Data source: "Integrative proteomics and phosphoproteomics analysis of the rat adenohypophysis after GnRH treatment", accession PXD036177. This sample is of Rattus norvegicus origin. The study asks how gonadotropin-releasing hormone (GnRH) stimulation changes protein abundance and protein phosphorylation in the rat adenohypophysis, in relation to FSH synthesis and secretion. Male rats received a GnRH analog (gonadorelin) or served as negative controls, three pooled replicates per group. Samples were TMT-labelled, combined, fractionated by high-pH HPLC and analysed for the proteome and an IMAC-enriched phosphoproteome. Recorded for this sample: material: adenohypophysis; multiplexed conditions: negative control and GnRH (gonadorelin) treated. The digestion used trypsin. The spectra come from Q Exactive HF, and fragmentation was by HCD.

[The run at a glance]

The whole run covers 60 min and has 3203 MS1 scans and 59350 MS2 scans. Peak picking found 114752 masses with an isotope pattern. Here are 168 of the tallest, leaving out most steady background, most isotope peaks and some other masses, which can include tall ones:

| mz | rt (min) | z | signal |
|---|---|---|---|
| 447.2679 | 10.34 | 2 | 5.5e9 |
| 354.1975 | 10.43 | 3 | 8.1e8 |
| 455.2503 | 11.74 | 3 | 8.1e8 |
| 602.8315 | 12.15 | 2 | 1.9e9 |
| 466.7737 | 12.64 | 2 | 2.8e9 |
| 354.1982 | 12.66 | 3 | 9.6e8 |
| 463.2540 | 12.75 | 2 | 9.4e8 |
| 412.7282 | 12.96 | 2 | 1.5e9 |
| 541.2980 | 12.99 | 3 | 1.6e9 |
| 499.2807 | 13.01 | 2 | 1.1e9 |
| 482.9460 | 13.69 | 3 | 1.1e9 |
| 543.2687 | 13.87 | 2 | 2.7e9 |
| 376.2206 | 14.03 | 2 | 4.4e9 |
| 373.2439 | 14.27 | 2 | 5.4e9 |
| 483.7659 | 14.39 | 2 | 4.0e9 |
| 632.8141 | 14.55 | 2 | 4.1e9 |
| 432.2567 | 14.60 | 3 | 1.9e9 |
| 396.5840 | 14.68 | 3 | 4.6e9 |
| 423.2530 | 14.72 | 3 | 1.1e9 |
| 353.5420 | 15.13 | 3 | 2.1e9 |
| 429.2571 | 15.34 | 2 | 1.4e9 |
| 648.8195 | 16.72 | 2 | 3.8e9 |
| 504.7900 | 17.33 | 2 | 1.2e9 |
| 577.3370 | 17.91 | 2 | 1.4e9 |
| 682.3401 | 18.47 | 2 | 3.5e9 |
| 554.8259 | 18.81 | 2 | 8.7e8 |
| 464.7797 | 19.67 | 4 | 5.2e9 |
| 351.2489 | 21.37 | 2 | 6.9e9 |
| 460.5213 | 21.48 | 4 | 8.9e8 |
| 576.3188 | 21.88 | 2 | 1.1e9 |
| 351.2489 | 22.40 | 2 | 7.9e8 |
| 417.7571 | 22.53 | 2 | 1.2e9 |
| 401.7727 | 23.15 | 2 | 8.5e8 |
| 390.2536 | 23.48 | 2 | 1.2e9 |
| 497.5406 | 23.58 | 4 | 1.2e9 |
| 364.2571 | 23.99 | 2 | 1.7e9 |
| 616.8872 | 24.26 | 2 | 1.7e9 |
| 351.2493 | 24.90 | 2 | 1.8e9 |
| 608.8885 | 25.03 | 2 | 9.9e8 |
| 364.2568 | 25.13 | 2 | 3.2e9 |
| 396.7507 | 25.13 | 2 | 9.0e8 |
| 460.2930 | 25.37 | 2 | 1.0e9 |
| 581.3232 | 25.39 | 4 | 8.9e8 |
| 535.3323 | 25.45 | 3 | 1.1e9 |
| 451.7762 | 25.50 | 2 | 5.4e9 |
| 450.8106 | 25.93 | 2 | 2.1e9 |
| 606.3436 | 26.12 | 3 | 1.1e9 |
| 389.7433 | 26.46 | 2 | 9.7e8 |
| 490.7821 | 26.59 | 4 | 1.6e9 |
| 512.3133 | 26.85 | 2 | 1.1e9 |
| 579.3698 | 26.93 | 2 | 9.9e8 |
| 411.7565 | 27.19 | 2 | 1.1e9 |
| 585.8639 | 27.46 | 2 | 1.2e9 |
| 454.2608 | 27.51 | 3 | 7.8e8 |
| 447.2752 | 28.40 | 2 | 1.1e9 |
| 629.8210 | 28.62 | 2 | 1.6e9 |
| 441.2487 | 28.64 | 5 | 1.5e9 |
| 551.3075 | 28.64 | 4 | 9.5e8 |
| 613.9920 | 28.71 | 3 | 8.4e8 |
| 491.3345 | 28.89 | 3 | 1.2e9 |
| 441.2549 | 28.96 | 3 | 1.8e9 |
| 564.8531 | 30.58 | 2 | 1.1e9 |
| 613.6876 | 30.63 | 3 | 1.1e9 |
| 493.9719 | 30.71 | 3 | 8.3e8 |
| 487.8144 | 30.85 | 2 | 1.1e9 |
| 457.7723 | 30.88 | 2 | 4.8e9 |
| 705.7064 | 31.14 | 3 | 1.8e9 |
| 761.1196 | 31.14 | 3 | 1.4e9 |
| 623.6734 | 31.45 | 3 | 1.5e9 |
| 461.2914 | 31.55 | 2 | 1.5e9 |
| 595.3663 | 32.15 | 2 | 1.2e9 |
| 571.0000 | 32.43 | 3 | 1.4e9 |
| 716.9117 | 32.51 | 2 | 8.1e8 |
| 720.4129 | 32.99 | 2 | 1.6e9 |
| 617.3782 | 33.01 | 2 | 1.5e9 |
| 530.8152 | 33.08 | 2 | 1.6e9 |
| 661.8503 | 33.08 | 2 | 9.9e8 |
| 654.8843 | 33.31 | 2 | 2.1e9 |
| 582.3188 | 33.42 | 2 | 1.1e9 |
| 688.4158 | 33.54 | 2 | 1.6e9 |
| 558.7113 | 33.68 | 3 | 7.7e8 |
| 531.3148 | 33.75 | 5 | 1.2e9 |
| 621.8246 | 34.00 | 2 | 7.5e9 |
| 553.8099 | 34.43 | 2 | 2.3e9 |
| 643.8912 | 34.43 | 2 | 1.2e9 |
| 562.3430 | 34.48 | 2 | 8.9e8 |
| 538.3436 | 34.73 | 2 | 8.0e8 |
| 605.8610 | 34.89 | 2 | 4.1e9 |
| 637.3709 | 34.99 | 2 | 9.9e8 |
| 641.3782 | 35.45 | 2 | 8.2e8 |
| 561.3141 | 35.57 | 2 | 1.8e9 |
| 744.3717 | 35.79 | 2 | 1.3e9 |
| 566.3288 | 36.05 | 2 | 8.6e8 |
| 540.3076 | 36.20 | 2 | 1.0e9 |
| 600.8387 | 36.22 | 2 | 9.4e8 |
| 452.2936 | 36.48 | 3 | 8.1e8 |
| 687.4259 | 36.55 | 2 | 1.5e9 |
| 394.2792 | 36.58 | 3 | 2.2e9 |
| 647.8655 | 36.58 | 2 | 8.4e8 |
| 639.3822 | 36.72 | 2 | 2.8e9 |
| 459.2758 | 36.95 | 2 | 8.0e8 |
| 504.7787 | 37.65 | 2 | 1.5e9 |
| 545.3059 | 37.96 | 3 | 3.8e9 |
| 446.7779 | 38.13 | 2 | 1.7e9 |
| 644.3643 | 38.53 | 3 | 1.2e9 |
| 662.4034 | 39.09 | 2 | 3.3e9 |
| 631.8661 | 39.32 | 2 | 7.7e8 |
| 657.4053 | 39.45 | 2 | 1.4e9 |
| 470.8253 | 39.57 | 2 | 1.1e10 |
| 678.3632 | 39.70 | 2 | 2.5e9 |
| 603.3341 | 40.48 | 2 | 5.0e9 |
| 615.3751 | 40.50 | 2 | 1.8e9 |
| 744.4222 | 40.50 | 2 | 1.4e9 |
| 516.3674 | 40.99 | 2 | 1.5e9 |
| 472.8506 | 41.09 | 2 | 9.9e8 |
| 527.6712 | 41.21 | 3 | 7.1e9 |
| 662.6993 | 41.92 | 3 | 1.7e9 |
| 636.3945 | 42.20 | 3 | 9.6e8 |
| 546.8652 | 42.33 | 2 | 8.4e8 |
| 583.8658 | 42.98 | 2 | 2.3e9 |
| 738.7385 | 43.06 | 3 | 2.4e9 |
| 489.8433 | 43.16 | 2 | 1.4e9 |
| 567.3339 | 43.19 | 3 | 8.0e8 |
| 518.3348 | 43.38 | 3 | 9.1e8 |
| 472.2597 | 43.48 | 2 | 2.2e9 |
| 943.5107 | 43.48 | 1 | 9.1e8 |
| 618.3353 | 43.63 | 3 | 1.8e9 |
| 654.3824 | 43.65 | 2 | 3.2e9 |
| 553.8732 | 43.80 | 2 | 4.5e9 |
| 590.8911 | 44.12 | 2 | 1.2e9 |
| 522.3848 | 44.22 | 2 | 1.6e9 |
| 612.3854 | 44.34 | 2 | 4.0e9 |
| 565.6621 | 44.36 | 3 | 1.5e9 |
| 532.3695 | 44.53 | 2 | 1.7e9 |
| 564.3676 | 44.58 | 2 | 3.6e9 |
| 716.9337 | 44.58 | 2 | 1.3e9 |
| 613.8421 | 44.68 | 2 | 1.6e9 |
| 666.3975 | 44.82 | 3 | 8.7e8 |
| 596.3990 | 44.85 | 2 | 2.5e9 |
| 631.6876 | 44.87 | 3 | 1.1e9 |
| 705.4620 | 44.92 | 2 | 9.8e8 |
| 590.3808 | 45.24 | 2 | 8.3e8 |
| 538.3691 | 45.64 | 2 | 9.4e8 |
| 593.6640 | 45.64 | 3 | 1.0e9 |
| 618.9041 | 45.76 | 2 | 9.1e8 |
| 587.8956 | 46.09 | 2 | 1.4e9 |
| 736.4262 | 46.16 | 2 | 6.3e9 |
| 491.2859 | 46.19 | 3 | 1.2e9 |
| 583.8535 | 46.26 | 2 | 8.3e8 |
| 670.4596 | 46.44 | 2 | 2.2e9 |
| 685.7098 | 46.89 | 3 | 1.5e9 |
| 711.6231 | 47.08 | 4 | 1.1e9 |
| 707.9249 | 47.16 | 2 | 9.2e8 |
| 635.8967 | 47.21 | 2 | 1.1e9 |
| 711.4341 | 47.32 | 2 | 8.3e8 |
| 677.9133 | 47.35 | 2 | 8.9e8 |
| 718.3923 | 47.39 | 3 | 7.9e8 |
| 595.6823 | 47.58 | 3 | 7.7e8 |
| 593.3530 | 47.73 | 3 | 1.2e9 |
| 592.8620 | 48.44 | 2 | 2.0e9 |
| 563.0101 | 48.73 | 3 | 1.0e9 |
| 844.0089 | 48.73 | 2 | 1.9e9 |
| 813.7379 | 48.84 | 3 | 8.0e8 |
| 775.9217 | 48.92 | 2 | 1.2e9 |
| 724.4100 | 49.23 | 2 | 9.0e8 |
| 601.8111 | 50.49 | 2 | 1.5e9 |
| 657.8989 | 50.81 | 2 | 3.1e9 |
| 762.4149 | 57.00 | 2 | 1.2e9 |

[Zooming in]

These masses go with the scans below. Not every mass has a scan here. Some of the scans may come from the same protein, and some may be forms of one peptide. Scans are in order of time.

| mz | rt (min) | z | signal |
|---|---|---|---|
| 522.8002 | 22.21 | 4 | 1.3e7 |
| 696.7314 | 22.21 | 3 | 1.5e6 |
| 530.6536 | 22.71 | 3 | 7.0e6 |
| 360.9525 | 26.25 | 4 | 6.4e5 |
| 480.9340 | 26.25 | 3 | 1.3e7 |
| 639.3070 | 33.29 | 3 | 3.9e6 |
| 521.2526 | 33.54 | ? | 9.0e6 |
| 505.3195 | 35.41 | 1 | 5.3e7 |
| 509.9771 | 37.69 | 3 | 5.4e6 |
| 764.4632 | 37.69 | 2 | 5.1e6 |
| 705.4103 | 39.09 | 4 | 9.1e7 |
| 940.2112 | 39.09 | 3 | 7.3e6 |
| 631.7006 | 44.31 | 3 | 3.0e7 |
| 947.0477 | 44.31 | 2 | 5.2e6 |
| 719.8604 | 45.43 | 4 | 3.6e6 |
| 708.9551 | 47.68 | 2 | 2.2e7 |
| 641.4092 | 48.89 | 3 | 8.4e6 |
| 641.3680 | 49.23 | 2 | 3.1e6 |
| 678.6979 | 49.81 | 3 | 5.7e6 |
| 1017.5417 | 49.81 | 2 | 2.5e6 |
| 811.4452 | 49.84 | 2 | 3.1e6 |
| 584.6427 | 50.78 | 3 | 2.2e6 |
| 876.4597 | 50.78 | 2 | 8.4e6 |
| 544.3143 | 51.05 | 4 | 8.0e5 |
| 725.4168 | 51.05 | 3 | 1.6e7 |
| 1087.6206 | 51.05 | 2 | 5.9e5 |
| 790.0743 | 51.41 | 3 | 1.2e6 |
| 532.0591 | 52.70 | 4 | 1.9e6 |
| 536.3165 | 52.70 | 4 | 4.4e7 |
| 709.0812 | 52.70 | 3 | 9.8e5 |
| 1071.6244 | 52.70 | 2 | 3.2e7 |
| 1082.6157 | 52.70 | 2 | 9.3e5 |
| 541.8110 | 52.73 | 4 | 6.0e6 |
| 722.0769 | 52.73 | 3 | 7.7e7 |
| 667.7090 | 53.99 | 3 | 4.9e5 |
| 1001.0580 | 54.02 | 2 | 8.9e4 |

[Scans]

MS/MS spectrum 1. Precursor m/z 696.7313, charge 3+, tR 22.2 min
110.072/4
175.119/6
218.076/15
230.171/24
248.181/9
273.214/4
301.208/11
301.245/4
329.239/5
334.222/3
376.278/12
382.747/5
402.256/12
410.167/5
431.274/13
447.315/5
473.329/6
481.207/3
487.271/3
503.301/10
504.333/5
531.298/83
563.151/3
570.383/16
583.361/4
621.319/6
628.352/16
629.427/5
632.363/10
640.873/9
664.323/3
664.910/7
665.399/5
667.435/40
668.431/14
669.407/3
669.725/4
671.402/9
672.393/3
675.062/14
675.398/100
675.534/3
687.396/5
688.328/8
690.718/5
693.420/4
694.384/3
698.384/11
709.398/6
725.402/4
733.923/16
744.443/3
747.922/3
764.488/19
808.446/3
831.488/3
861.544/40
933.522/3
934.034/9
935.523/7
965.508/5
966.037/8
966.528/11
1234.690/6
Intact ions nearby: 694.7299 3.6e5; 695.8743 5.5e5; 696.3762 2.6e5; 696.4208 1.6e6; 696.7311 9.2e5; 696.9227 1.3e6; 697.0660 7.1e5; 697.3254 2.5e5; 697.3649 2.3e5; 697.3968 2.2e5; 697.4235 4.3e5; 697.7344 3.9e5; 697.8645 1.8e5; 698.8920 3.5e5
Ranking:
1) (+229.16)-VINDK(+229.16)HDDVM(+15.99)AK(+229.16)	strong, 90%
Source protein: 26S proteasome non-ATPase regulatory subunit 1 (Psmd1, O88761)
Marked peaks:
- 376.278: y1
- 447.315: y2
- 693.420: y4
- 808.446: y5
- 709.398: y8++
- 329.239: b1
- 671.402: b4
- 583.361: b6++
- 640.873: b7++
- 698.384: b8++
- 747.922: b9++
- 744.443: y5-CH4SO
- 632.363: b7-NH3++
- 301.245: a1
- 675.398: parent-CH4SO+++
- 110.072: imm(H)
- 230.171: cleaved tag
Likely co-fragmented peptide: (+229.16)-ATEPPPPPK(+229.16), charge 2, m/z 696.42; its peaks: b2 402.256, y2 473.329, b3 531.298, y3 570.383, b4 628.352, y4 667.435, b5 725.402, y5 764.488, y6 861.544

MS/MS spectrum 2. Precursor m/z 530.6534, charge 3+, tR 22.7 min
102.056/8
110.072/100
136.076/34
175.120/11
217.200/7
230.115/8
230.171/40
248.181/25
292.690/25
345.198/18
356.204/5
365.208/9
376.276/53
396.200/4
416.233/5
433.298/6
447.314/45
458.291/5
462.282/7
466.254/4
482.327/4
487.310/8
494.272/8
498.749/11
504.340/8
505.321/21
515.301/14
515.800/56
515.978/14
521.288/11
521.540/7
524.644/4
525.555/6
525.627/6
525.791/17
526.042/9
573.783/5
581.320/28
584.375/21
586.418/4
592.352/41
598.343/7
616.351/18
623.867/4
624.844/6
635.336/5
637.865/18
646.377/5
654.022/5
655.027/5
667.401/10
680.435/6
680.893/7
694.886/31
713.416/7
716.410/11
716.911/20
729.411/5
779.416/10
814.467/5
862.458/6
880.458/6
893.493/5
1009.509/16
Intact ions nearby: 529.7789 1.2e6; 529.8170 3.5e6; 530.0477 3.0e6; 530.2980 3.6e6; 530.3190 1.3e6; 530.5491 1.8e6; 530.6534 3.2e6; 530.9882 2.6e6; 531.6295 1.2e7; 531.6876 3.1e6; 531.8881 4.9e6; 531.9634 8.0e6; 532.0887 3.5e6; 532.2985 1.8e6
Ranking:
1) (+229.16)-IRPTPEYQK(+229.16)	very strong, 98%
Source protein: Alkyldihydroxyacetonephosphate synthase, peroxisomal (Agps, Q9EQR2)
Marked peaks:
- 376.276: y1
- 504.340: y2
- 667.401: y3
- 893.493: y5
- 462.282: b6++
- 487.310: y2-NH3
- 779.416: y4-NH3
- 482.327: b2-NH3
- 680.435: b4-NH3
- 524.644: parent-H2O+++
- 102.056: imm(E)
- 136.076: imm(Y)
- 230.171: cleaved tag
Likely co-fragmented peptide: (+229.16)-DAVTYTEHAK(+229.16), charge 3, m/z 531.63; its peaks: b2 416.233, y2 447.314, b3 515.301, y3 584.375, b4 616.351, y4 713.416, y5 814.467, b7 1009.509

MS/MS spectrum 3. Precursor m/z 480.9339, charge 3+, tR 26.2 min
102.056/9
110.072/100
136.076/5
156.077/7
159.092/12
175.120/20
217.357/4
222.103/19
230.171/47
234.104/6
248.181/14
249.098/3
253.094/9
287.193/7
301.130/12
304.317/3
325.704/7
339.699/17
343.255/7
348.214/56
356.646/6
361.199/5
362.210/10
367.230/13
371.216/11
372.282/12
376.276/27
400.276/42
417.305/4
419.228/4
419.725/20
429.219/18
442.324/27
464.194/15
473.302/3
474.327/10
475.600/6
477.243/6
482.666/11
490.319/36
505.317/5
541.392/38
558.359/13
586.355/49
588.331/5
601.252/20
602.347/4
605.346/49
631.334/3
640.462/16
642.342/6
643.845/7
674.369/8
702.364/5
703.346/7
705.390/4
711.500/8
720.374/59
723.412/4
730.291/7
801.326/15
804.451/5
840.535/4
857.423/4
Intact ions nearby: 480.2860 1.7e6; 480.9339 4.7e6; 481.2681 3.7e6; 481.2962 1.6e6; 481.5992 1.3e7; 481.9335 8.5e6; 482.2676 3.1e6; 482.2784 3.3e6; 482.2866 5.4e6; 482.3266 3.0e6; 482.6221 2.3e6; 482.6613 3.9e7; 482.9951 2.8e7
Ranking:
1) (+229.16)-LVVVAEHC(+57.02)ER	very strong, 99%
Source protein: TBC1 domain containing kinase (Tbck, A0ABK0M685)
Marked peaks:
- 175.120: y1
- 464.194: y3
- 601.252: y4
- 301.130: y4++
- 730.291: y5
- 801.326: y6
- 343.255: b1
- 442.324: b2
- 541.392: b3
- 640.462: b4
- 711.500: b5
- 840.535: b6
- 356.646: y5-H2O++
- 102.056: imm(E)
- 110.072: imm(H)
- 230.171: cleaved tag

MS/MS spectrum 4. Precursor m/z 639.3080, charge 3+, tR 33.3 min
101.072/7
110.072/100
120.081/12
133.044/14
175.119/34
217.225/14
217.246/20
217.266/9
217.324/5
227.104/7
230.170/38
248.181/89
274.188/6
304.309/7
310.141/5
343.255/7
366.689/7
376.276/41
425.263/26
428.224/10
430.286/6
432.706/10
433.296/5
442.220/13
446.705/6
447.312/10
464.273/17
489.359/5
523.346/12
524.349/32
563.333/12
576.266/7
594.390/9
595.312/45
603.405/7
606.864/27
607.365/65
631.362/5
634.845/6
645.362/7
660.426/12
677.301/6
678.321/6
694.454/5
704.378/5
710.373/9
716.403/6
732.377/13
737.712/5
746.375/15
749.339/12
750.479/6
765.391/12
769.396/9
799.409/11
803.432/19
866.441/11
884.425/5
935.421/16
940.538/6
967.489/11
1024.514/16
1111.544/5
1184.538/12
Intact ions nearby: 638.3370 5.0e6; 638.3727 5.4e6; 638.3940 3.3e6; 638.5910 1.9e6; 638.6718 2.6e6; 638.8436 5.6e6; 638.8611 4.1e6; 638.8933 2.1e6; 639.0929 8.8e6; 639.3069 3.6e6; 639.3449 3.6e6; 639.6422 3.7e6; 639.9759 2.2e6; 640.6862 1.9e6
Ranking:
1) (+229.16)-SFMHC(+57.02)GTTSDQFLR	very strong, 99%
Source protein: 26S proteasome non-ATPase regulatory subunit 1 (Psmd1, O88761)
Marked peaks:
- 175.119: y1
- 563.333: y4
- 765.391: y6
- 866.441: y7
- 967.489: y8
- 1024.514: y9
- 1184.538: y10
- 464.273: b2
- 595.312: b3
- 732.377: b4
- 366.689: b4++
- 446.705: b5++
- 576.266: b8++
- 677.301: b10++
- 704.378: a4
- 101.072: imm(Q)
- 110.072: imm(H)
- 120.081: imm(F)
- 133.044: imm(C(cam))
- 230.170: cleaved tag

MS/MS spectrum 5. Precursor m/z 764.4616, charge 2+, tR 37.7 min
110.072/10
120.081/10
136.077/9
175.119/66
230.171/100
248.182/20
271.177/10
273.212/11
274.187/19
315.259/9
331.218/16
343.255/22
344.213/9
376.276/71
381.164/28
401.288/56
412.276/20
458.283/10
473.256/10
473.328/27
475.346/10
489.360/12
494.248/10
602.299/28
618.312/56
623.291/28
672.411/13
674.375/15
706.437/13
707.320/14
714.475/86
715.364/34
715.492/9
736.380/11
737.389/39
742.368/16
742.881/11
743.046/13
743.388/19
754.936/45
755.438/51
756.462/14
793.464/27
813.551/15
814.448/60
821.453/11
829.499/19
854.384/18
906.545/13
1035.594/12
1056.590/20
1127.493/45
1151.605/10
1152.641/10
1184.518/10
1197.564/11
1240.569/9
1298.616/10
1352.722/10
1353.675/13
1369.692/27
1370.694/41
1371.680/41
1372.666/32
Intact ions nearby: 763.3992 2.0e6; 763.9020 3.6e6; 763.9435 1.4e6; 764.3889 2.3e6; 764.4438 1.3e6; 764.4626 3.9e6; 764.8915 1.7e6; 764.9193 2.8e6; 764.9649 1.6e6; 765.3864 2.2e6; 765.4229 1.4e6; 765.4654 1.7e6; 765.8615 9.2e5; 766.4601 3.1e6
Ranking:
1) (+229.16)-NEEIVPQIK(+229.16)	very strong, 99%
Source protein: Phosphoglycerate mutase 1 (Pgam1, P25113)
Marked peaks:
- 376.276: y1
- 489.360: y2
- 714.475: y4
- 813.551: y5
- 344.213: b1
- 473.256: b2
- 602.299: b3
- 814.448: b5
- 1152.641: b8
- 230.171: cleaved tag

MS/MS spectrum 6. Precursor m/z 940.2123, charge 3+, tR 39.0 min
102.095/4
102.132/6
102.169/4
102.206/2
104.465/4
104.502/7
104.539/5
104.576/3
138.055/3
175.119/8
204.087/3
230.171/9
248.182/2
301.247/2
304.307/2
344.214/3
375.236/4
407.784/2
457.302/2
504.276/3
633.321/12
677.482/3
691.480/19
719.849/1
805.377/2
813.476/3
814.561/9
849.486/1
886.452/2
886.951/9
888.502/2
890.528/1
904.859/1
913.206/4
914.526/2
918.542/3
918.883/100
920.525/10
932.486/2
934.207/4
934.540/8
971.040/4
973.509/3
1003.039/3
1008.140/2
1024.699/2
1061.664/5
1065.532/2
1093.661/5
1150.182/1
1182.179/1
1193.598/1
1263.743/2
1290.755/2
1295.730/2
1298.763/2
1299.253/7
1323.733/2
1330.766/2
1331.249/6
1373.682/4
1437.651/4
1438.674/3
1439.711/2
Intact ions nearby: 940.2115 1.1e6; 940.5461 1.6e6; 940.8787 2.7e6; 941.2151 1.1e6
Ranking:
1) (+229.16)-NLK(+229.16)PIK(+229.16)PM(+15.99)QFLGDEETVR	very strong, 99%
Source protein: Phosphoglycerate mutase 1 (Pgam1, P25113)
Marked peaks:
- 175.119: y1
- 375.236: y3
- 504.276: y4
- 633.321: y5
- 805.377: y7
- 1065.532: y9
- 1193.598: y10
- 1437.651: y12
- 1003.039: y15++
- 344.214: b1
- 457.302: b2
- 814.561: b3
- 407.784: b3++
- 1024.699: b5
- 691.480: b6++
- 1093.661: b13++
- 1373.682: y12-CH4SO
- 971.040: y15-CH4SO++
- 918.883: parent-CH4SO+++
- 934.207: parent-H2O+++
- 934.540: parent-NH3+++
- 230.171: cleaved tag

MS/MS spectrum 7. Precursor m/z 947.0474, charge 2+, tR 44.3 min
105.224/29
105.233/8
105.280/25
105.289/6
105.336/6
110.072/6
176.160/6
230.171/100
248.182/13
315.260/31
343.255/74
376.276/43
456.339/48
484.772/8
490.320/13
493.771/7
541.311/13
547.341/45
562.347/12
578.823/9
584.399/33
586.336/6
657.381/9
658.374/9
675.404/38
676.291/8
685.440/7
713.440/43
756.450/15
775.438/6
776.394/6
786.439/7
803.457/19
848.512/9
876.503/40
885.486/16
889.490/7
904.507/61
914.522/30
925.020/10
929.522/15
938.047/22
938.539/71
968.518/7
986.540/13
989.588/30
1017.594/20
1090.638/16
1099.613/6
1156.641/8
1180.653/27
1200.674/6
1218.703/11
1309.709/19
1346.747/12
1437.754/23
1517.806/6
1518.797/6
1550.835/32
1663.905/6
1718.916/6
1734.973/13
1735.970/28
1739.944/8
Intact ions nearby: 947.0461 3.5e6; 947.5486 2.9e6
Ranking:
1) (+229.16)-ILQEYITQQGNK(+229.16)	very strong, 99%
Source protein: AP-1 complex subunit mu-2 (Ap1m2, D3ZRP6)
Marked peaks:
- 376.276: y1
- 490.320: y2
- 547.341: y3
- 675.404: y4
- 803.457: y5
- 904.507: y6
- 1017.594: y7
- 1180.653: y8
- 1309.709: y9
- 1437.754: y10
- 1550.835: y11
- 343.255: b1
- 456.339: b2
- 584.399: b3
- 713.440: b4
- 876.503: b5
- 989.588: b6
- 1090.638: b7
- 1218.703: b8
- 1346.747: b9
- 1517.806: b11
- 658.374: y4-NH3
- 786.439: y5-NH3
- 1200.674: b8-H2O
- 315.260: a1
- 848.512: a5
- 938.047: parent-H2O++
- 938.539: parent-NH3++
- 230.171: cleaved tag
- 1518.797: b11 13C

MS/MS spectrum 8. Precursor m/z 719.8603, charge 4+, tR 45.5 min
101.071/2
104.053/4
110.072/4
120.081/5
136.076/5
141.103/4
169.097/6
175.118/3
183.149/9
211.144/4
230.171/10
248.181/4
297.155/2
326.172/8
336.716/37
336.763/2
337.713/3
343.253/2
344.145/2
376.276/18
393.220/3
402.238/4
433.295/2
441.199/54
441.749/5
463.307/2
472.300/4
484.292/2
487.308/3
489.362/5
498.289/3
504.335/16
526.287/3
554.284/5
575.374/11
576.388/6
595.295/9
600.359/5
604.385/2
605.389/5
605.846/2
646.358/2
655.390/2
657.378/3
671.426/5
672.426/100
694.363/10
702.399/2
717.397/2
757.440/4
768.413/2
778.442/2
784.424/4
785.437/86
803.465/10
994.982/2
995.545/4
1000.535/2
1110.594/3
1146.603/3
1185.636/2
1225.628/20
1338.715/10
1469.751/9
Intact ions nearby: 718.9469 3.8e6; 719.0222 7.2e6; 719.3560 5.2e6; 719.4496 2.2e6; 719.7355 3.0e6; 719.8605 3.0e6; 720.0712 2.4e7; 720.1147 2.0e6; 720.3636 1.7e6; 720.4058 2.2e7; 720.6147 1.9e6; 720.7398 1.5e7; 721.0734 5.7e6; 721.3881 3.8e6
Ranking:
1) (+229.16)-SYDVPPPPMEPDHPFYSN(+0.98)ISK(+229.16)	moderate, 80%
Source protein: Phosphoglycerate mutase 1 (Pgam1, P25113), if the peptide is right
Marked peaks:
- 376.276: y1
- 463.307: y2
- 576.388: y3
- 778.442: y5
- 1185.636: y8
- 994.982: y15++
- 595.295: b3
- 694.363: b4
- 104.053: imm(M)
- 110.072: imm(H)
- 120.081: imm(F)
- 136.076: imm(Y)
- 230.171: cleaved tag

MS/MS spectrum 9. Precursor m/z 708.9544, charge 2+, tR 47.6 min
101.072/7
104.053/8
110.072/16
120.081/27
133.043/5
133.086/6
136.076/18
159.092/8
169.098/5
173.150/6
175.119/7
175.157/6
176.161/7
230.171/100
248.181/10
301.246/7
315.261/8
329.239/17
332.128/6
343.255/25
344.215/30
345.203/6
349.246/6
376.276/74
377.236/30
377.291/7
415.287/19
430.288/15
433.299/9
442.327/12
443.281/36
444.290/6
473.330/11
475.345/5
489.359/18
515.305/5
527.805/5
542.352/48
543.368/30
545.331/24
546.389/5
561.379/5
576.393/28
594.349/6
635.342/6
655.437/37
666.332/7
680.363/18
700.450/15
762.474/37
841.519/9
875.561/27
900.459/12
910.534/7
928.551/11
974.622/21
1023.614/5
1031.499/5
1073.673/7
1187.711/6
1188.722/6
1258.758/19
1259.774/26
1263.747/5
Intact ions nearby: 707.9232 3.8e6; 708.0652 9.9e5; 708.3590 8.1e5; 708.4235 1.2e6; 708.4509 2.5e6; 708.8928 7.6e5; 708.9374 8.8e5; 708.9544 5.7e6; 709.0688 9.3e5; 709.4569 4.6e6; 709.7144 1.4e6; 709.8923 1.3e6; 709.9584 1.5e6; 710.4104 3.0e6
Ranking:
1) (+229.16)-NVVIWSIK(+229.16)	very strong, 99%
Source protein: AP-1 complex subunit mu-2 (Ap1m2, D3ZRP6)
Marked peaks:
- 376.276: y1
- 489.359: y2
- 576.393: y3
- 762.474: y4
- 875.561: y5
- 974.622: y6
- 344.215: b1
- 443.281: b2
- 542.352: b3
- 655.437: b4
- 841.519: b5
- 928.551: b6
- 910.534: b6-H2O
- 1023.614: b7-H2O
- 415.287: a2
- 700.450: parent-NH3++
- 159.092: imm(W)
- 230.171: cleaved tag

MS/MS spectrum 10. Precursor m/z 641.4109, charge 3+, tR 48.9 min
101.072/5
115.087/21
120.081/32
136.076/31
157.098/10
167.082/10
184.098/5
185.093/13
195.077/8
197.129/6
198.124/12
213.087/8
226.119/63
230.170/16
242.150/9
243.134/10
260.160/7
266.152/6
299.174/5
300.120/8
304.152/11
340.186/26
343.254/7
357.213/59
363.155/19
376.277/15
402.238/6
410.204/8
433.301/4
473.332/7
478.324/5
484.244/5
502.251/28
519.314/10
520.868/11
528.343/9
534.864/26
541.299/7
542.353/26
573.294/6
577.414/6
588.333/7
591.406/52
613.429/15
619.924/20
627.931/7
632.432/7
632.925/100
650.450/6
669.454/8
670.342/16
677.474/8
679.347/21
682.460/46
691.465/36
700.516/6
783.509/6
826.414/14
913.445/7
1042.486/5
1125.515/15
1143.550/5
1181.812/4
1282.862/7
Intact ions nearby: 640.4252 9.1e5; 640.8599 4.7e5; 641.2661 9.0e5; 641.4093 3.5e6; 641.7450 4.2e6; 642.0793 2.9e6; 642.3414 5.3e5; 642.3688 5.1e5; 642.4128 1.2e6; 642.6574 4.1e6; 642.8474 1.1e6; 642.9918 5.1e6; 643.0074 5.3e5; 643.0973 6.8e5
Ranking:
1) (+229.16)-IK(+229.16)PTGLLTVPSPQI	very strong, 99%
Source protein: TBC1 domain containing kinase (Tbck, A0ABK0M685)
Marked peaks:
- 260.160: y2
- 357.213: y3
- 541.299: y5
- 343.254: b1
- 700.516: b2
- 478.324: b5++
- 534.864: b6++
- 1181.812: b7
- 591.406: b7++
- 1282.862: b8
- 691.465: b9++
- 783.509: b11++
- 242.150: y2-H2O
- 243.134: y2-NH3
- 340.186: y3-NH3
- 632.925: b8-H2O++
- 682.460: b9-H2O++
- 157.098: int(PS-CO)
- 167.082: int(PS-H2O)
- 185.093: int(PS)
- 197.129: int(VP)
- 198.124: int(PQ-CO)
- 226.119: int(PQ)
- 410.204: int(PSPQ)
- 101.072: imm(Q)
- 230.170: cleaved tag

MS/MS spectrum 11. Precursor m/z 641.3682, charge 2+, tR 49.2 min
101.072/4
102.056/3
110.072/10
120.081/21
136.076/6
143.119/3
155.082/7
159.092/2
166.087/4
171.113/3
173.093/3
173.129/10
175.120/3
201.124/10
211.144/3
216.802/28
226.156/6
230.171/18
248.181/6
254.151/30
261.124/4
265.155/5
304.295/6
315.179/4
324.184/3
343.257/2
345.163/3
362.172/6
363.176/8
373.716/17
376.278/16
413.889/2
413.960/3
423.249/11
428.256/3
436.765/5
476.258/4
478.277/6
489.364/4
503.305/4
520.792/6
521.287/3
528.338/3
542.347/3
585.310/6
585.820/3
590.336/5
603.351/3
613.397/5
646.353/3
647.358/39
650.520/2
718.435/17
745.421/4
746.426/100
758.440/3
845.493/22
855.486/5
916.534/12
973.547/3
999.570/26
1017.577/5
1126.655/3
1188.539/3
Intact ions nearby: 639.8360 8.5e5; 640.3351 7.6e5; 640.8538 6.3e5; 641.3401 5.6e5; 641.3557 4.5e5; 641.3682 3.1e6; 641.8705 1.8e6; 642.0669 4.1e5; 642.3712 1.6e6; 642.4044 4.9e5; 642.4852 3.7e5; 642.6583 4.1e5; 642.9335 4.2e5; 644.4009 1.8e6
Ranking:
1) (+229.16)-SSVSGVVATVF	very strong, 99%
Source protein: NADH dehydrogenase [ubiquinone] 1 alpha subcomplex subunit 9, mitochondrial (Ndufa9, Q5BK63)
Marked peaks:
- 166.087: y1
- 265.155: y2
- 503.305: b3
- 590.336: b4
- 647.358: b5
- 746.426: b6
- 845.493: b7
- 916.534: b8
- 1017.577: b9
- 999.570: b9-H2O
- 718.435: a6
- 143.119: int(VA-CO)
- 155.082: int(AT-H2O)
- 171.113: int(VA)
- 173.093: int(AT)
- 173.129: int(TV-CO)
- 201.124: int(TV)
- 120.081: imm(F)
- 230.171: cleaved tag

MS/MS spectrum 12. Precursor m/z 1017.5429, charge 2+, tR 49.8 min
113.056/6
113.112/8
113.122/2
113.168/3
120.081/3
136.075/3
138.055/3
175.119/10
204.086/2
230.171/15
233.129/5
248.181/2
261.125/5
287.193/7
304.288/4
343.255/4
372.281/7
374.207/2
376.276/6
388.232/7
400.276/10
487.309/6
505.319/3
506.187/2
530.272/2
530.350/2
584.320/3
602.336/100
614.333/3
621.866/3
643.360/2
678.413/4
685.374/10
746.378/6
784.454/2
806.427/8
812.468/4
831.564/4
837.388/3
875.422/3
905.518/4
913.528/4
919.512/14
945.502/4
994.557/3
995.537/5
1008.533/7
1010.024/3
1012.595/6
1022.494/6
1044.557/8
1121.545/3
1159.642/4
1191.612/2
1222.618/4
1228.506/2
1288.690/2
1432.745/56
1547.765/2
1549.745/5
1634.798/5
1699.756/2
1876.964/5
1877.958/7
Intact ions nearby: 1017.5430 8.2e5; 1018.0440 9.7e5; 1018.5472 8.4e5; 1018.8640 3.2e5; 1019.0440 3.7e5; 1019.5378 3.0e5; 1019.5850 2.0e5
Ranking:
1) (+229.16)-GISDPLTVFEQTEAAAR	very strong, 99%
Source protein: Alkyldihydroxyacetonephosphate synthase, peroxisomal (Agps, Q9EQR2)
Marked peaks:
- 175.119: y1
- 388.232: y4
- 746.378: y7
- 875.422: y8
- 1022.494: y9
- 1121.545: y10
- 1222.618: y11
- 1432.745: y13
- 1547.765: y14
- 1634.798: y15
- 287.193: b1
- 400.276: b2
- 487.309: b3
- 602.336: b4
- 812.468: b6
- 913.528: b7
- 1012.595: b8
- 1159.642: b9
- 1288.690: b10
- 584.320: b4-H2O
- 372.281: a2
- 1008.533: parent-H2O++
- 120.081: imm(F)
- 230.171: cleaved tag

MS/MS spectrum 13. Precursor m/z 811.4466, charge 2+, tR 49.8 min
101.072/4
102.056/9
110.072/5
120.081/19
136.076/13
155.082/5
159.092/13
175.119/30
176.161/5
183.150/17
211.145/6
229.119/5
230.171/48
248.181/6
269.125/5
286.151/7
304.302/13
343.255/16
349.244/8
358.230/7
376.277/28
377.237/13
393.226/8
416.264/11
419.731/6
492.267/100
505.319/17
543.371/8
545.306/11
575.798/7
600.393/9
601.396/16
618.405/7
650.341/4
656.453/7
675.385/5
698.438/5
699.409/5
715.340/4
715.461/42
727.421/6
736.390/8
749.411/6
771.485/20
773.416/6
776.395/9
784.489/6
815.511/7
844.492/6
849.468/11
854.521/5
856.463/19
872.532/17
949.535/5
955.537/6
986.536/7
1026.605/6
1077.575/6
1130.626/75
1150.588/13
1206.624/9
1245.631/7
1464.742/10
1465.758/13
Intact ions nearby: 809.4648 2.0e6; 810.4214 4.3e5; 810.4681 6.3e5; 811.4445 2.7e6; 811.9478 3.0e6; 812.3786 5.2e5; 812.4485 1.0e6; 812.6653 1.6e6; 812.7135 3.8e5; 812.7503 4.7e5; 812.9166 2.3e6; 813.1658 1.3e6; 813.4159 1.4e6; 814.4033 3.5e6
Ranking:
1) (+229.16)-FDPFIVEEIQR	very strong, 99%
Source protein: Sorting nexin 14 (Snx14, A0A8I6AT69)
Marked peaks:
- 175.119: y1
- 416.264: y3
- 545.306: y4
- 773.416: y6
- 1130.626: y9
- 1245.631: y10
- 377.237: b1
- 492.267: b2
- 736.390: b4
- 849.468: b5
- 1077.575: b7
- 1206.624: b8
- 286.151: y2-NH3
- 349.244: a1
- 101.072: imm(Q)
- 102.056: imm(E)
- 120.081: imm(F)
- 230.171: cleaved tag

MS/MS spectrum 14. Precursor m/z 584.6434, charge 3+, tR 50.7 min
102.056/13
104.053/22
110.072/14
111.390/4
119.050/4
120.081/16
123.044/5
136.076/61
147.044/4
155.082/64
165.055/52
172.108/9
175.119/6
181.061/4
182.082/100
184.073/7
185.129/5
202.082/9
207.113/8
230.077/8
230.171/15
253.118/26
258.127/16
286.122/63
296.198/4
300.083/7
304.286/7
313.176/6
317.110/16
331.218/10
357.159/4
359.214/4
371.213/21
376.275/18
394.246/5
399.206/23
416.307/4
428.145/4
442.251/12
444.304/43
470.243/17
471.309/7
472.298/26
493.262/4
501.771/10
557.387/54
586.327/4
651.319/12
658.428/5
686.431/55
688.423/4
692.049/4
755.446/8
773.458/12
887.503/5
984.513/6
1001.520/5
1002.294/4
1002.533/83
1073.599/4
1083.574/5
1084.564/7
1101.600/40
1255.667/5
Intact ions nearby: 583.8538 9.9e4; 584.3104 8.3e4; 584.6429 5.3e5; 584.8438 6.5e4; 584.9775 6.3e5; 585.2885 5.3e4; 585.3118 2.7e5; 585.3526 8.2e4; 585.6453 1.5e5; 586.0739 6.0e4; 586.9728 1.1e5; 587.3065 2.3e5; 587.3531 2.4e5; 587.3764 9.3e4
Ranking:
1) (+229.16)-TILESNDVPGMLAY	very strong, 99%
Source protein: 26S proteasome non-ATPase regulatory subunit 1 (Psmd1, O88761)
Marked peaks:
- 182.082: y1
- 253.118: y2
- 651.319: y6
- 331.218: b1
- 444.304: b2
- 557.387: b3
- 686.431: b4
- 773.458: b5
- 887.503: b6
- 1002.533: b7
- 1101.600: b8
- 1255.667: b10
- 755.446: b5-H2O
- 984.513: b7-H2O
- 1084.564: b8-NH3
- 416.307: a2
- 1073.599: a8
- 155.082: int(PG)
- 184.073: int(SN-H2O)
- 185.129: int(LA)
- 202.082: int(SN)
- 230.077: int(ND)
- 286.122: int(PGM)
- 317.110: int(SND)
- 399.206: int(PGML)
- 470.243: int(PGMLA)
- 102.056: imm(E)
- 104.053: imm(M)
- 136.076: imm(Y)
- 230.171: cleaved tag

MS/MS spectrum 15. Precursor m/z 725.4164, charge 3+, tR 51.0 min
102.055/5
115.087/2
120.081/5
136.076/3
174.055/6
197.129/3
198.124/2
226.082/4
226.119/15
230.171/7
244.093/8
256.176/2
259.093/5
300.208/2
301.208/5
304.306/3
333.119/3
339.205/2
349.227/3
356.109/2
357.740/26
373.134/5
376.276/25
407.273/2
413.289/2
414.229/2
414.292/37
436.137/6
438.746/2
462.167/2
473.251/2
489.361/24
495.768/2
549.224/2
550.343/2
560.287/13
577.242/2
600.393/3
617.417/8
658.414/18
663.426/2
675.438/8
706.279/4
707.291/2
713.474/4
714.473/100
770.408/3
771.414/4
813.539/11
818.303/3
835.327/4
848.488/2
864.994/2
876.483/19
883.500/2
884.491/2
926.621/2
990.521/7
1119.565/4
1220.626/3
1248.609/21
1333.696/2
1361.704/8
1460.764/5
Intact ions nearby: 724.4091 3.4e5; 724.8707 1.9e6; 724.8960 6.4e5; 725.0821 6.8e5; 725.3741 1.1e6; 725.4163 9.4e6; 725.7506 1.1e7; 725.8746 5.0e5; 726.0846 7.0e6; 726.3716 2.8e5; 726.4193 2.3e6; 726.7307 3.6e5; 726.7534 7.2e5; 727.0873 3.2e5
Compared with scan 5, the neutral mass is about 646.32 Da heavier. Recurring here: that scan's y1, y2, y4 and y5. Shifted by that mass: scan 5's b1 to 990.521 (b6 here), b2 to 1119.565 (b7 here), b3 to 1248.609 (b8 here), b5 to 1460.764 (b10 here).
Ranking:
1) (+229.16)-ALPFW(+31.99)NEEIVPQIK(+229.16)	strong, 90%
Source protein: Phosphoglycerate mutase 1 (Pgam1, P25113)
Marked peaks:
- 376.276: y1
- 489.361: y2
- 617.417: y3
- 714.473: y4
- 357.740: y4++
- 813.539: y5
- 407.273: y5++
- 926.621: y6
- 301.208: b1
- 414.292: b2
- 658.414: b4
- 876.483: b5
- 990.521: b6
- 1119.565: b7
- 1248.609: b8
- 1361.704: b9
- 1460.764: b10
- 600.393: y3-NH3
- 349.227: y4-NH3++
- 848.488: a5
- 1333.696: a9
- 197.129: int(VP)
- 198.124: int(PQ-CO)
- 226.082: int(NE-H2O)
- 226.119: int(PQ)
- 244.093: int(NE)
- 259.093: int(EE)
- 333.119: int(W(+31.99)N)
- 339.205: int(PQI)
- 373.134: int(NEE)
- 577.242: int(PFW(+31.99)N)
- 706.279: int(PFW(+31.99)NE)
- 835.327: int(PFW(+31.99)NEE)
- 102.055: imm(E)
- 120.081: imm(F)
- 230.171: cleaved tag

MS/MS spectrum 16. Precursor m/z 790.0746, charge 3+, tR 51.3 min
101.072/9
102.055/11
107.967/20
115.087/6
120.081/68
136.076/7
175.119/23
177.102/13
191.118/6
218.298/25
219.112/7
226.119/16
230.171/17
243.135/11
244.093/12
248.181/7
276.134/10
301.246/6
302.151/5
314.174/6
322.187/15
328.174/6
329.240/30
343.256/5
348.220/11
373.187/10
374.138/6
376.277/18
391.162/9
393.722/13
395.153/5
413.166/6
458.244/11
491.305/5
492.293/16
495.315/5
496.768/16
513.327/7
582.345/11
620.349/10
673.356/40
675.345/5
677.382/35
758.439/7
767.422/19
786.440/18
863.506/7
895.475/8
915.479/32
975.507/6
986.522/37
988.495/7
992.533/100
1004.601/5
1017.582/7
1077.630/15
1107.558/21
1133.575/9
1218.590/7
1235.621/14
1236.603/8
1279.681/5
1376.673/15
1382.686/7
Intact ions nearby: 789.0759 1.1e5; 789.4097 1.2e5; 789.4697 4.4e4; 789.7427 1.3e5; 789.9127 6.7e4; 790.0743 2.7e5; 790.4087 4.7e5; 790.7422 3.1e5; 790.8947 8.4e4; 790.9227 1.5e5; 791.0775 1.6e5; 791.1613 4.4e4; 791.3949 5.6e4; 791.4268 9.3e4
Ranking:
1) (+229.16)-VPSC(+57.02)LEAFQDPQFQGLFR	very strong, 99%
Source protein: Adaptor related protein complex 5 subunit zeta 1 (AABR07035428.2, A0ABK0LWU2)
Marked peaks:
- 175.119: y1
- 322.187: y2
- 492.293: y4
- 620.349: y5
- 767.422: y6
- 895.475: y7
- 992.533: y8
- 496.768: y8++
- 1107.558: y9
- 1235.621: y10
- 1382.686: y11
- 329.240: b1
- 513.327: b3
- 673.356: b4
- 786.440: b5
- 915.479: b6
- 986.522: b7
- 1133.575: b8
- 1376.673: b10
- 975.507: y8-NH3
- 1218.590: y10-NH3
- 495.315: b3-H2O
- 301.246: a1
- 758.439: a5
- 191.118: int(AF-CO)
- 219.112: int(AF)
- 226.119: int(PQ)
- 243.135: int(LE)
- 244.093: int(QD)
- 276.134: int(FQ)
- 373.187: int(PQF)
- 391.162: int(FQD)
- 101.072: imm(Q)
- 102.055: imm(E)
- 120.081: imm(F)
- 230.171: cleaved tag

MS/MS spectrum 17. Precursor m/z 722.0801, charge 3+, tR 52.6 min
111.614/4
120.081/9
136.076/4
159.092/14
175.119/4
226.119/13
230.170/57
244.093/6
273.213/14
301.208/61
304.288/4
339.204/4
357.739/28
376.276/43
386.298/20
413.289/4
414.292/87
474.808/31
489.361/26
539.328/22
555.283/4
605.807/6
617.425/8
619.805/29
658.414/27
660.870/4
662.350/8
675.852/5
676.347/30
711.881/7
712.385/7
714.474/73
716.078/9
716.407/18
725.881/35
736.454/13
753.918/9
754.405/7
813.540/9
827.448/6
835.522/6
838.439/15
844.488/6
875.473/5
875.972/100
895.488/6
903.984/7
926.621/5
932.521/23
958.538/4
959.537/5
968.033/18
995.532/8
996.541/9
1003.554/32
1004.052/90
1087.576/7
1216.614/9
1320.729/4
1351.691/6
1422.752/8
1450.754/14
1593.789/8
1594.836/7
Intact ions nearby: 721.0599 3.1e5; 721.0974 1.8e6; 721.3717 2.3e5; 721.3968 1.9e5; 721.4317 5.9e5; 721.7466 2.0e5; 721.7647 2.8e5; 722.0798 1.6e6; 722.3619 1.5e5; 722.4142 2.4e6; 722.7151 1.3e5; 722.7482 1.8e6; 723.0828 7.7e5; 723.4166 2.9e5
Compared with scan 15, the neutral mass is about 10.01 Da lighter. Shared peaks include that scan's b4, y1, y2, y3, y4, y4++, y5 and y6. Shifted by that mass: scan 15's b9 to 1351.691, b10 to 1450.754.
Ranking:
1) (+229.16)-ALPFWNEEIVPQIK(+229.16) and a sodium ion in place of a proton (+21.982 Da), position not fixed by the fragments	strong, 90%
Source protein: Phosphoglycerate mutase 1 (Pgam1, P25113)
Marked peaks:
- 376.276: y1
- 489.361: y2
- 617.425: y3
- 714.474: y4
- 357.739: y4++
- 813.540: y5
- 926.621: y6
- 539.328: y7++
- 1320.729: y9
- 660.870: y9++
- 753.918: y10++
- 827.448: y11++
- 875.972: y12++
- 932.521: y13++
- 301.208: b1
- 414.292: b2
- 658.414: b4
- 844.488: b5
- 958.538: b6
- 1087.576: b7
- 1351.691: b9
- 1450.754: b10
- 273.213: a1
- 386.298: a2
- 716.078: parent-H2O+++
- 716.407: parent-NH3+++
- 226.119: int(PQ)
- 244.093: int(NE)
- 339.204: int(PQI)
- 120.081: imm(F)
- 159.092: imm(W)
- 230.170: cleaved tag

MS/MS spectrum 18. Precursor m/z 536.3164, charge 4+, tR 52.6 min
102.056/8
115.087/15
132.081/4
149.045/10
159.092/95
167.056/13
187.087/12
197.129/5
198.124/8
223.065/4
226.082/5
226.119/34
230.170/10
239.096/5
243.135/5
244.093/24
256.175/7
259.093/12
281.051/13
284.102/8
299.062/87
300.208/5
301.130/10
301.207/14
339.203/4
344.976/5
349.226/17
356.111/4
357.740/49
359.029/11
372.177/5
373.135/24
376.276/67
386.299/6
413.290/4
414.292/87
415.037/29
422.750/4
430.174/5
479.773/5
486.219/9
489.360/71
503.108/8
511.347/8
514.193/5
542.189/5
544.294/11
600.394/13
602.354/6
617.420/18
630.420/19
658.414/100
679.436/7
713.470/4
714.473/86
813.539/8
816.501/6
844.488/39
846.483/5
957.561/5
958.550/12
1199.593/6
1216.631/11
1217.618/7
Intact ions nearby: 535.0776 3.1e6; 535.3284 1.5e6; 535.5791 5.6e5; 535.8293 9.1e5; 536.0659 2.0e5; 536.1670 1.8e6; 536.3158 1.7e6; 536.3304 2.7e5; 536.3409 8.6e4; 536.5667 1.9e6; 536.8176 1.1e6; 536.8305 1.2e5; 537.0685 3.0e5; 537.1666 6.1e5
Relative to scan 17, this peptide measures about 21.98 Da lighter. The peaks in common include that scan's b4, b5, y1, y2, y3, y4, y4++ and y5.
Ranking:
1) (+229.16)-ALPFWNEEIVPQIK(+229.16)	very strong, 99%
Source protein: Phosphoglycerate mutase 1 (Pgam1, P25113)
Marked peaks:
- 376.276: y1
- 489.360: y2
- 617.420: y3
- 714.473: y4
- 357.740: y4++
- 813.539: y5
- 301.207: b1
- 414.292: b2
- 511.347: b3
- 658.414: b4
- 844.488: b5
- 1216.631: b8
- 600.394: y3-NH3
- 349.226: y4-NH3++
- 1199.593: b8-NH3
- 386.299: a2
- 630.420: a4
- 816.501: a5
- 197.129: int(VP)
- 198.124: int(PQ-CO)
- 226.082: int(NE-H2O)
- 226.119: int(PQ)
- 243.135: int(EI)
- 244.093: int(NE)
- 259.093: int(EE)
- 301.130: int(WN)
- 339.203: int(PQI)
- 372.177: int(EEI)
- 373.135: int(NEE)
- 430.174: int(WNE)
- 486.219: int(NEEI)
- 544.294: int(LPFW)
- 102.056: imm(E)
- 159.092: imm(W)
- 230.170: cleaved tag

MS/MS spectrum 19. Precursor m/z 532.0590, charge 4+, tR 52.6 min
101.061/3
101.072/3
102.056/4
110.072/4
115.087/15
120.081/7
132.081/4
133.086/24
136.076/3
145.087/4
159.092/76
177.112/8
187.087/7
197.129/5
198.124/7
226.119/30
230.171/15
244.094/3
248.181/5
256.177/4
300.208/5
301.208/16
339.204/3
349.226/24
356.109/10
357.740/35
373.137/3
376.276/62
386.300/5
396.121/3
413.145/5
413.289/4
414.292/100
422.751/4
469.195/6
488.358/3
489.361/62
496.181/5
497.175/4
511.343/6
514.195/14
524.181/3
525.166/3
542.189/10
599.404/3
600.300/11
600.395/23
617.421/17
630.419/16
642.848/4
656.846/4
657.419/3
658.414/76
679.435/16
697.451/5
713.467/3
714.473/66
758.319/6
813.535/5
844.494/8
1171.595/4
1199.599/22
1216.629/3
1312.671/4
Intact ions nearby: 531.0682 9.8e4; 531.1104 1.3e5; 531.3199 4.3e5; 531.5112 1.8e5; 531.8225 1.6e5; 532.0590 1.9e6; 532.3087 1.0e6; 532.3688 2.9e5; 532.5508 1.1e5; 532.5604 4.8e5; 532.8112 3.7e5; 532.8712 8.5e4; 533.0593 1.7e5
Compared with scan 18, the neutral mass is about 17.03 Da lighter. Shared peaks include that scan's b4, b5, y1, y2, y3, y4, y4++ and y5. Moved by the same mass: that scan's b8 to 1199.599.
Ranking:
1) (+229.16)-ALPFWN(-17.03)EEIVPQIK(+229.16)	moderate, 70%
Source protein: Phosphoglycerate mutase 1 (Pgam1, P25113), if the peptide is right
Marked peaks:
- 376.276: y1
- 489.361: y2
- 617.421: y3
- 714.473: y4
- 357.740: y4++
- 813.535: y5
- 301.208: b1
- 414.292: b2
- 511.343: b3
- 658.414: b4
- 844.494: b5
- 1199.599: b8
- 1312.671: b9
- 600.395: y3-NH3
- 697.451: y4-NH3
- 349.226: y4-NH3++
- 386.300: a2
- 630.419: a4
- 1171.595: a8
- 197.129: int(VP)
- 198.124: int(PQ-CO)
- 226.119: int(PQ)
- 339.204: int(PQI)
- 356.109: int(N(-17.03)EE)
- 413.145: int(WN(-17.03)E)
- 469.195: int(N(-17.03)EEI)
- 542.189: int(WN(-17.03)EE)
- 101.072: imm(Q)
- 102.056: imm(E)
- 120.081: imm(F)
- 159.092: imm(W)
- 230.171: cleaved tag

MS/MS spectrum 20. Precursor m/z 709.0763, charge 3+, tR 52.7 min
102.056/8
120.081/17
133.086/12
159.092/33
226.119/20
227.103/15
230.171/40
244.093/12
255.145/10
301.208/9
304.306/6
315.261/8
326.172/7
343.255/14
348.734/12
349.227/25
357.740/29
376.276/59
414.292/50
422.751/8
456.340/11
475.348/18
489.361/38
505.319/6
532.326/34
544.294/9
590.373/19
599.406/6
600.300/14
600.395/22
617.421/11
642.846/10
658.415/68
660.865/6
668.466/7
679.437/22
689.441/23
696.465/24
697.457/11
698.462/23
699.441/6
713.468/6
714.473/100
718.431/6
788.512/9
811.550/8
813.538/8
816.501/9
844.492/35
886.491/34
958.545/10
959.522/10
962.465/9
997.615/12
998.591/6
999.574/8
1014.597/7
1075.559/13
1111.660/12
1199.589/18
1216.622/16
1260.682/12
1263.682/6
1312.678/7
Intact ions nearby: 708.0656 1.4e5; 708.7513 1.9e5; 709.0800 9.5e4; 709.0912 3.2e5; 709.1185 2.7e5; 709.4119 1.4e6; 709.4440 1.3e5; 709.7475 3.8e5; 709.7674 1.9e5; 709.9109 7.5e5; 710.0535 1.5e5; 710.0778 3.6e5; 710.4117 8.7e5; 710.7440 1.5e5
Ranking: unassigned

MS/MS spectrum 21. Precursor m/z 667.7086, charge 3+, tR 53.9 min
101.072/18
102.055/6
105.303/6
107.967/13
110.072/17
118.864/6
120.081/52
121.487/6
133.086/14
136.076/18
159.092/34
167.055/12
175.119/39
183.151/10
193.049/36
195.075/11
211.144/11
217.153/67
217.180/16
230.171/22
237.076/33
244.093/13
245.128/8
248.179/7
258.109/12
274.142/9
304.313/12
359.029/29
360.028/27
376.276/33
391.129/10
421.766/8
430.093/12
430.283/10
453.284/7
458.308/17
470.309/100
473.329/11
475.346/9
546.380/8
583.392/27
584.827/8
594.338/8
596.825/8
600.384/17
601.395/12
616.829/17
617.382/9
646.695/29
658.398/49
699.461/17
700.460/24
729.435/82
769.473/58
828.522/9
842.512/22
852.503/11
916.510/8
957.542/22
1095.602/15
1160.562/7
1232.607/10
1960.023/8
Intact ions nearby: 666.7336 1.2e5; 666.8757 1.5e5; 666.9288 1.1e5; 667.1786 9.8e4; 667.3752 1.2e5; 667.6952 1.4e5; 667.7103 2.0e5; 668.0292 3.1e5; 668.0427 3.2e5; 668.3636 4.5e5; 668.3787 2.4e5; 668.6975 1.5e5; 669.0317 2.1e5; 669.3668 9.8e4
Ranking:
1) (+229.16)-TVLDAIDQM(+15.99)WLPVVR	very strong, 99%
Source protein: Phosphoglycerate mutase 1 (Pgam1, P25113)
Marked peaks:
- 175.119: y1
- 470.309: y4
- 583.392: y5
- 769.473: y6
- 916.510: y7
- 430.283: b2
- 658.398: b4
- 729.435: b5
- 842.512: b6
- 957.542: b7
- 453.284: y4-NH3
- 1095.602: y9-CH4SO
- 391.129: int(DQM(+15.99))
- 101.072: imm(Q)
- 159.092: imm(W)
- 230.171: cleaved tag

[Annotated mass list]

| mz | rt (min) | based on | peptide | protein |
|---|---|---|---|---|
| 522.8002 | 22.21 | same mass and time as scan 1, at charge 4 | (+229.16)-VINDK(+229.16)HDDVM(+15.99)AK(+229.16) | Psmd1 |
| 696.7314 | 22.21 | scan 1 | (+229.16)-VINDK(+229.16)HDDVM(+15.99)AK(+229.16) | Psmd1 |
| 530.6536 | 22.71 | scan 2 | (+229.16)-IRPTPEYQK(+229.16) | Agps |
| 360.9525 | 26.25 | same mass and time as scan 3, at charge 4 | (+229.16)-LVVVAEHC(+57.02)ER | Tbck |
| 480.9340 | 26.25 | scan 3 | (+229.16)-LVVVAEHC(+57.02)ER | Tbck |
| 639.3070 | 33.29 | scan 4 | (+229.16)-SFMHC(+57.02)GTTSDQFLR | Psmd1 |
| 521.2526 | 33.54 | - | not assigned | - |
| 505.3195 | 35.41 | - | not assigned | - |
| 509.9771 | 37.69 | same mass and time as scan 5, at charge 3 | (+229.16)-NEEIVPQIK(+229.16) | Pgam1 |
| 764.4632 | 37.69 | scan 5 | (+229.16)-NEEIVPQIK(+229.16) | Pgam1 |
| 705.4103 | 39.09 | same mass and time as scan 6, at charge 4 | (+229.16)-NLK(+229.16)PIK(+229.16)PM(+15.99)QFLGDEETVR | Pgam1 |
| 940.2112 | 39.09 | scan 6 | (+229.16)-NLK(+229.16)PIK(+229.16)PM(+15.99)QFLGDEETVR | Pgam1 |
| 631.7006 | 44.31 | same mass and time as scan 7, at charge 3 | (+229.16)-ILQEYITQQGNK(+229.16) | Ap1m2 |
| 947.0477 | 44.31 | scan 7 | (+229.16)-ILQEYITQQGNK(+229.16) | Ap1m2 |
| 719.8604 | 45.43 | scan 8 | (+229.16)-SYDVPPPPMEPDHPFYSN(+0.98)ISK(+229.16) (uncertain) | Pgam1, if the peptide is right |
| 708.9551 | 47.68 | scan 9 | (+229.16)-NVVIWSIK(+229.16) | Ap1m2 |
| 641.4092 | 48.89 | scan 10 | (+229.16)-IK(+229.16)PTGLLTVPSPQI | Tbck |
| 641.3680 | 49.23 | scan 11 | (+229.16)-SSVSGVVATVF | Ndufa9 |
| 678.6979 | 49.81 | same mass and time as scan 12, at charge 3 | (+229.16)-GISDPLTVFEQTEAAAR | Agps |
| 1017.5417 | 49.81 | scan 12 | (+229.16)-GISDPLTVFEQTEAAAR | Agps |
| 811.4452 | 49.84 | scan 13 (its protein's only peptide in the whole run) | (+229.16)-FDPFIVEEIQR | Snx14 (rests on one peptide) |
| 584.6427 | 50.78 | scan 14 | (+229.16)-TILESNDVPGMLAY | Psmd1 |
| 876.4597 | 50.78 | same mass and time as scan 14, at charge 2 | (+229.16)-TILESNDVPGMLAY | Psmd1 |
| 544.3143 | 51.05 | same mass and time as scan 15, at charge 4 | (+229.16)-ALPFW(+31.99)NEEIVPQIK(+229.16) | Pgam1 |
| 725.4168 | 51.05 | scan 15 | (+229.16)-ALPFW(+31.99)NEEIVPQIK(+229.16) | Pgam1 |
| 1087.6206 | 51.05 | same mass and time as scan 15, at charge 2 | (+229.16)-ALPFW(+31.99)NEEIVPQIK(+229.16) | Pgam1 |
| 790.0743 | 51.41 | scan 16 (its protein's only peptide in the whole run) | (+229.16)-VPSC(+57.02)LEAFQDPQFQGLFR | Adaptor related protein complex 5 subunit zeta 1 (A0ABK0LWU2) (rests on one peptide) |
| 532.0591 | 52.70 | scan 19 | (+229.16)-ALPFWN(-17.03)EEIVPQIK(+229.16) (uncertain) | Pgam1, if the peptide is right |
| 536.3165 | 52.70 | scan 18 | (+229.16)-ALPFWNEEIVPQIK(+229.16) | Pgam1 |
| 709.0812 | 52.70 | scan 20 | not assigned | - |
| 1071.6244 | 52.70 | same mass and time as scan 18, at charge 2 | (+229.16)-ALPFWNEEIVPQIK(+229.16) | Pgam1 |
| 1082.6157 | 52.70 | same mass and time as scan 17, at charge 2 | (+229.16)-ALPFWNEEIVPQIK(+229.16) with a sodium ion in place of a proton (+21.982 Da); the site is not settled | Pgam1 |
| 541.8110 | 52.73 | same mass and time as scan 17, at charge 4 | (+229.16)-ALPFWNEEIVPQIK(+229.16) with a sodium ion in place of a proton (+21.982 Da); the site is not settled | Pgam1 |
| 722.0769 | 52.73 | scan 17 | (+229.16)-ALPFWNEEIVPQIK(+229.16), carrying a sodium ion in place of a proton (+21.982 Da) at an undetermined site | Pgam1 |
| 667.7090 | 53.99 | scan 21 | (+229.16)-TVLDAIDQM(+15.99)WLPVVR | Pgam1 |
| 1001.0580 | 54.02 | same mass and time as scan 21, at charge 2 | (+229.16)-TVLDAIDQM(+15.99)WLPVVR | Pgam1 |

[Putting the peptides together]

- Scans 1, 4 and 14: 3 peptides of 26S proteasome non-ATPase regulatory subunit 1 (Psmd1, O88761). These scans cover residues 166-179, 374-387 and 716-727 of its 953 residues.
- Scans 2 and 12: 2 peptides of Alkyldihydroxyacetonephosphate synthase, peroxisomal (Agps, Q9EQR2). These scans cover residues 367-375 and 573-589 of its 644 residues.
- Scans 3 and 10: 2 peptides of TBC1 domain containing kinase (Tbck, A0ABK0M685). These scans cover residues 67-76 and 909-922 of its 922 residues.
- Scans 5, 6, 15, 17, 18 and 21: 4 peptides of Phosphoglycerate mutase 1 (Pgam1, P25113). These scans cover residues 69-83, 163-176 and 223-240 of its 254 residues. Scans 8 and 19 may belong here too.
- Scans 7 and 9: 2 peptides of AP-1 complex subunit mu-2 (Ap1m2, D3ZRP6). These scans cover residues 130-141 and 339-346 of its 423 residues.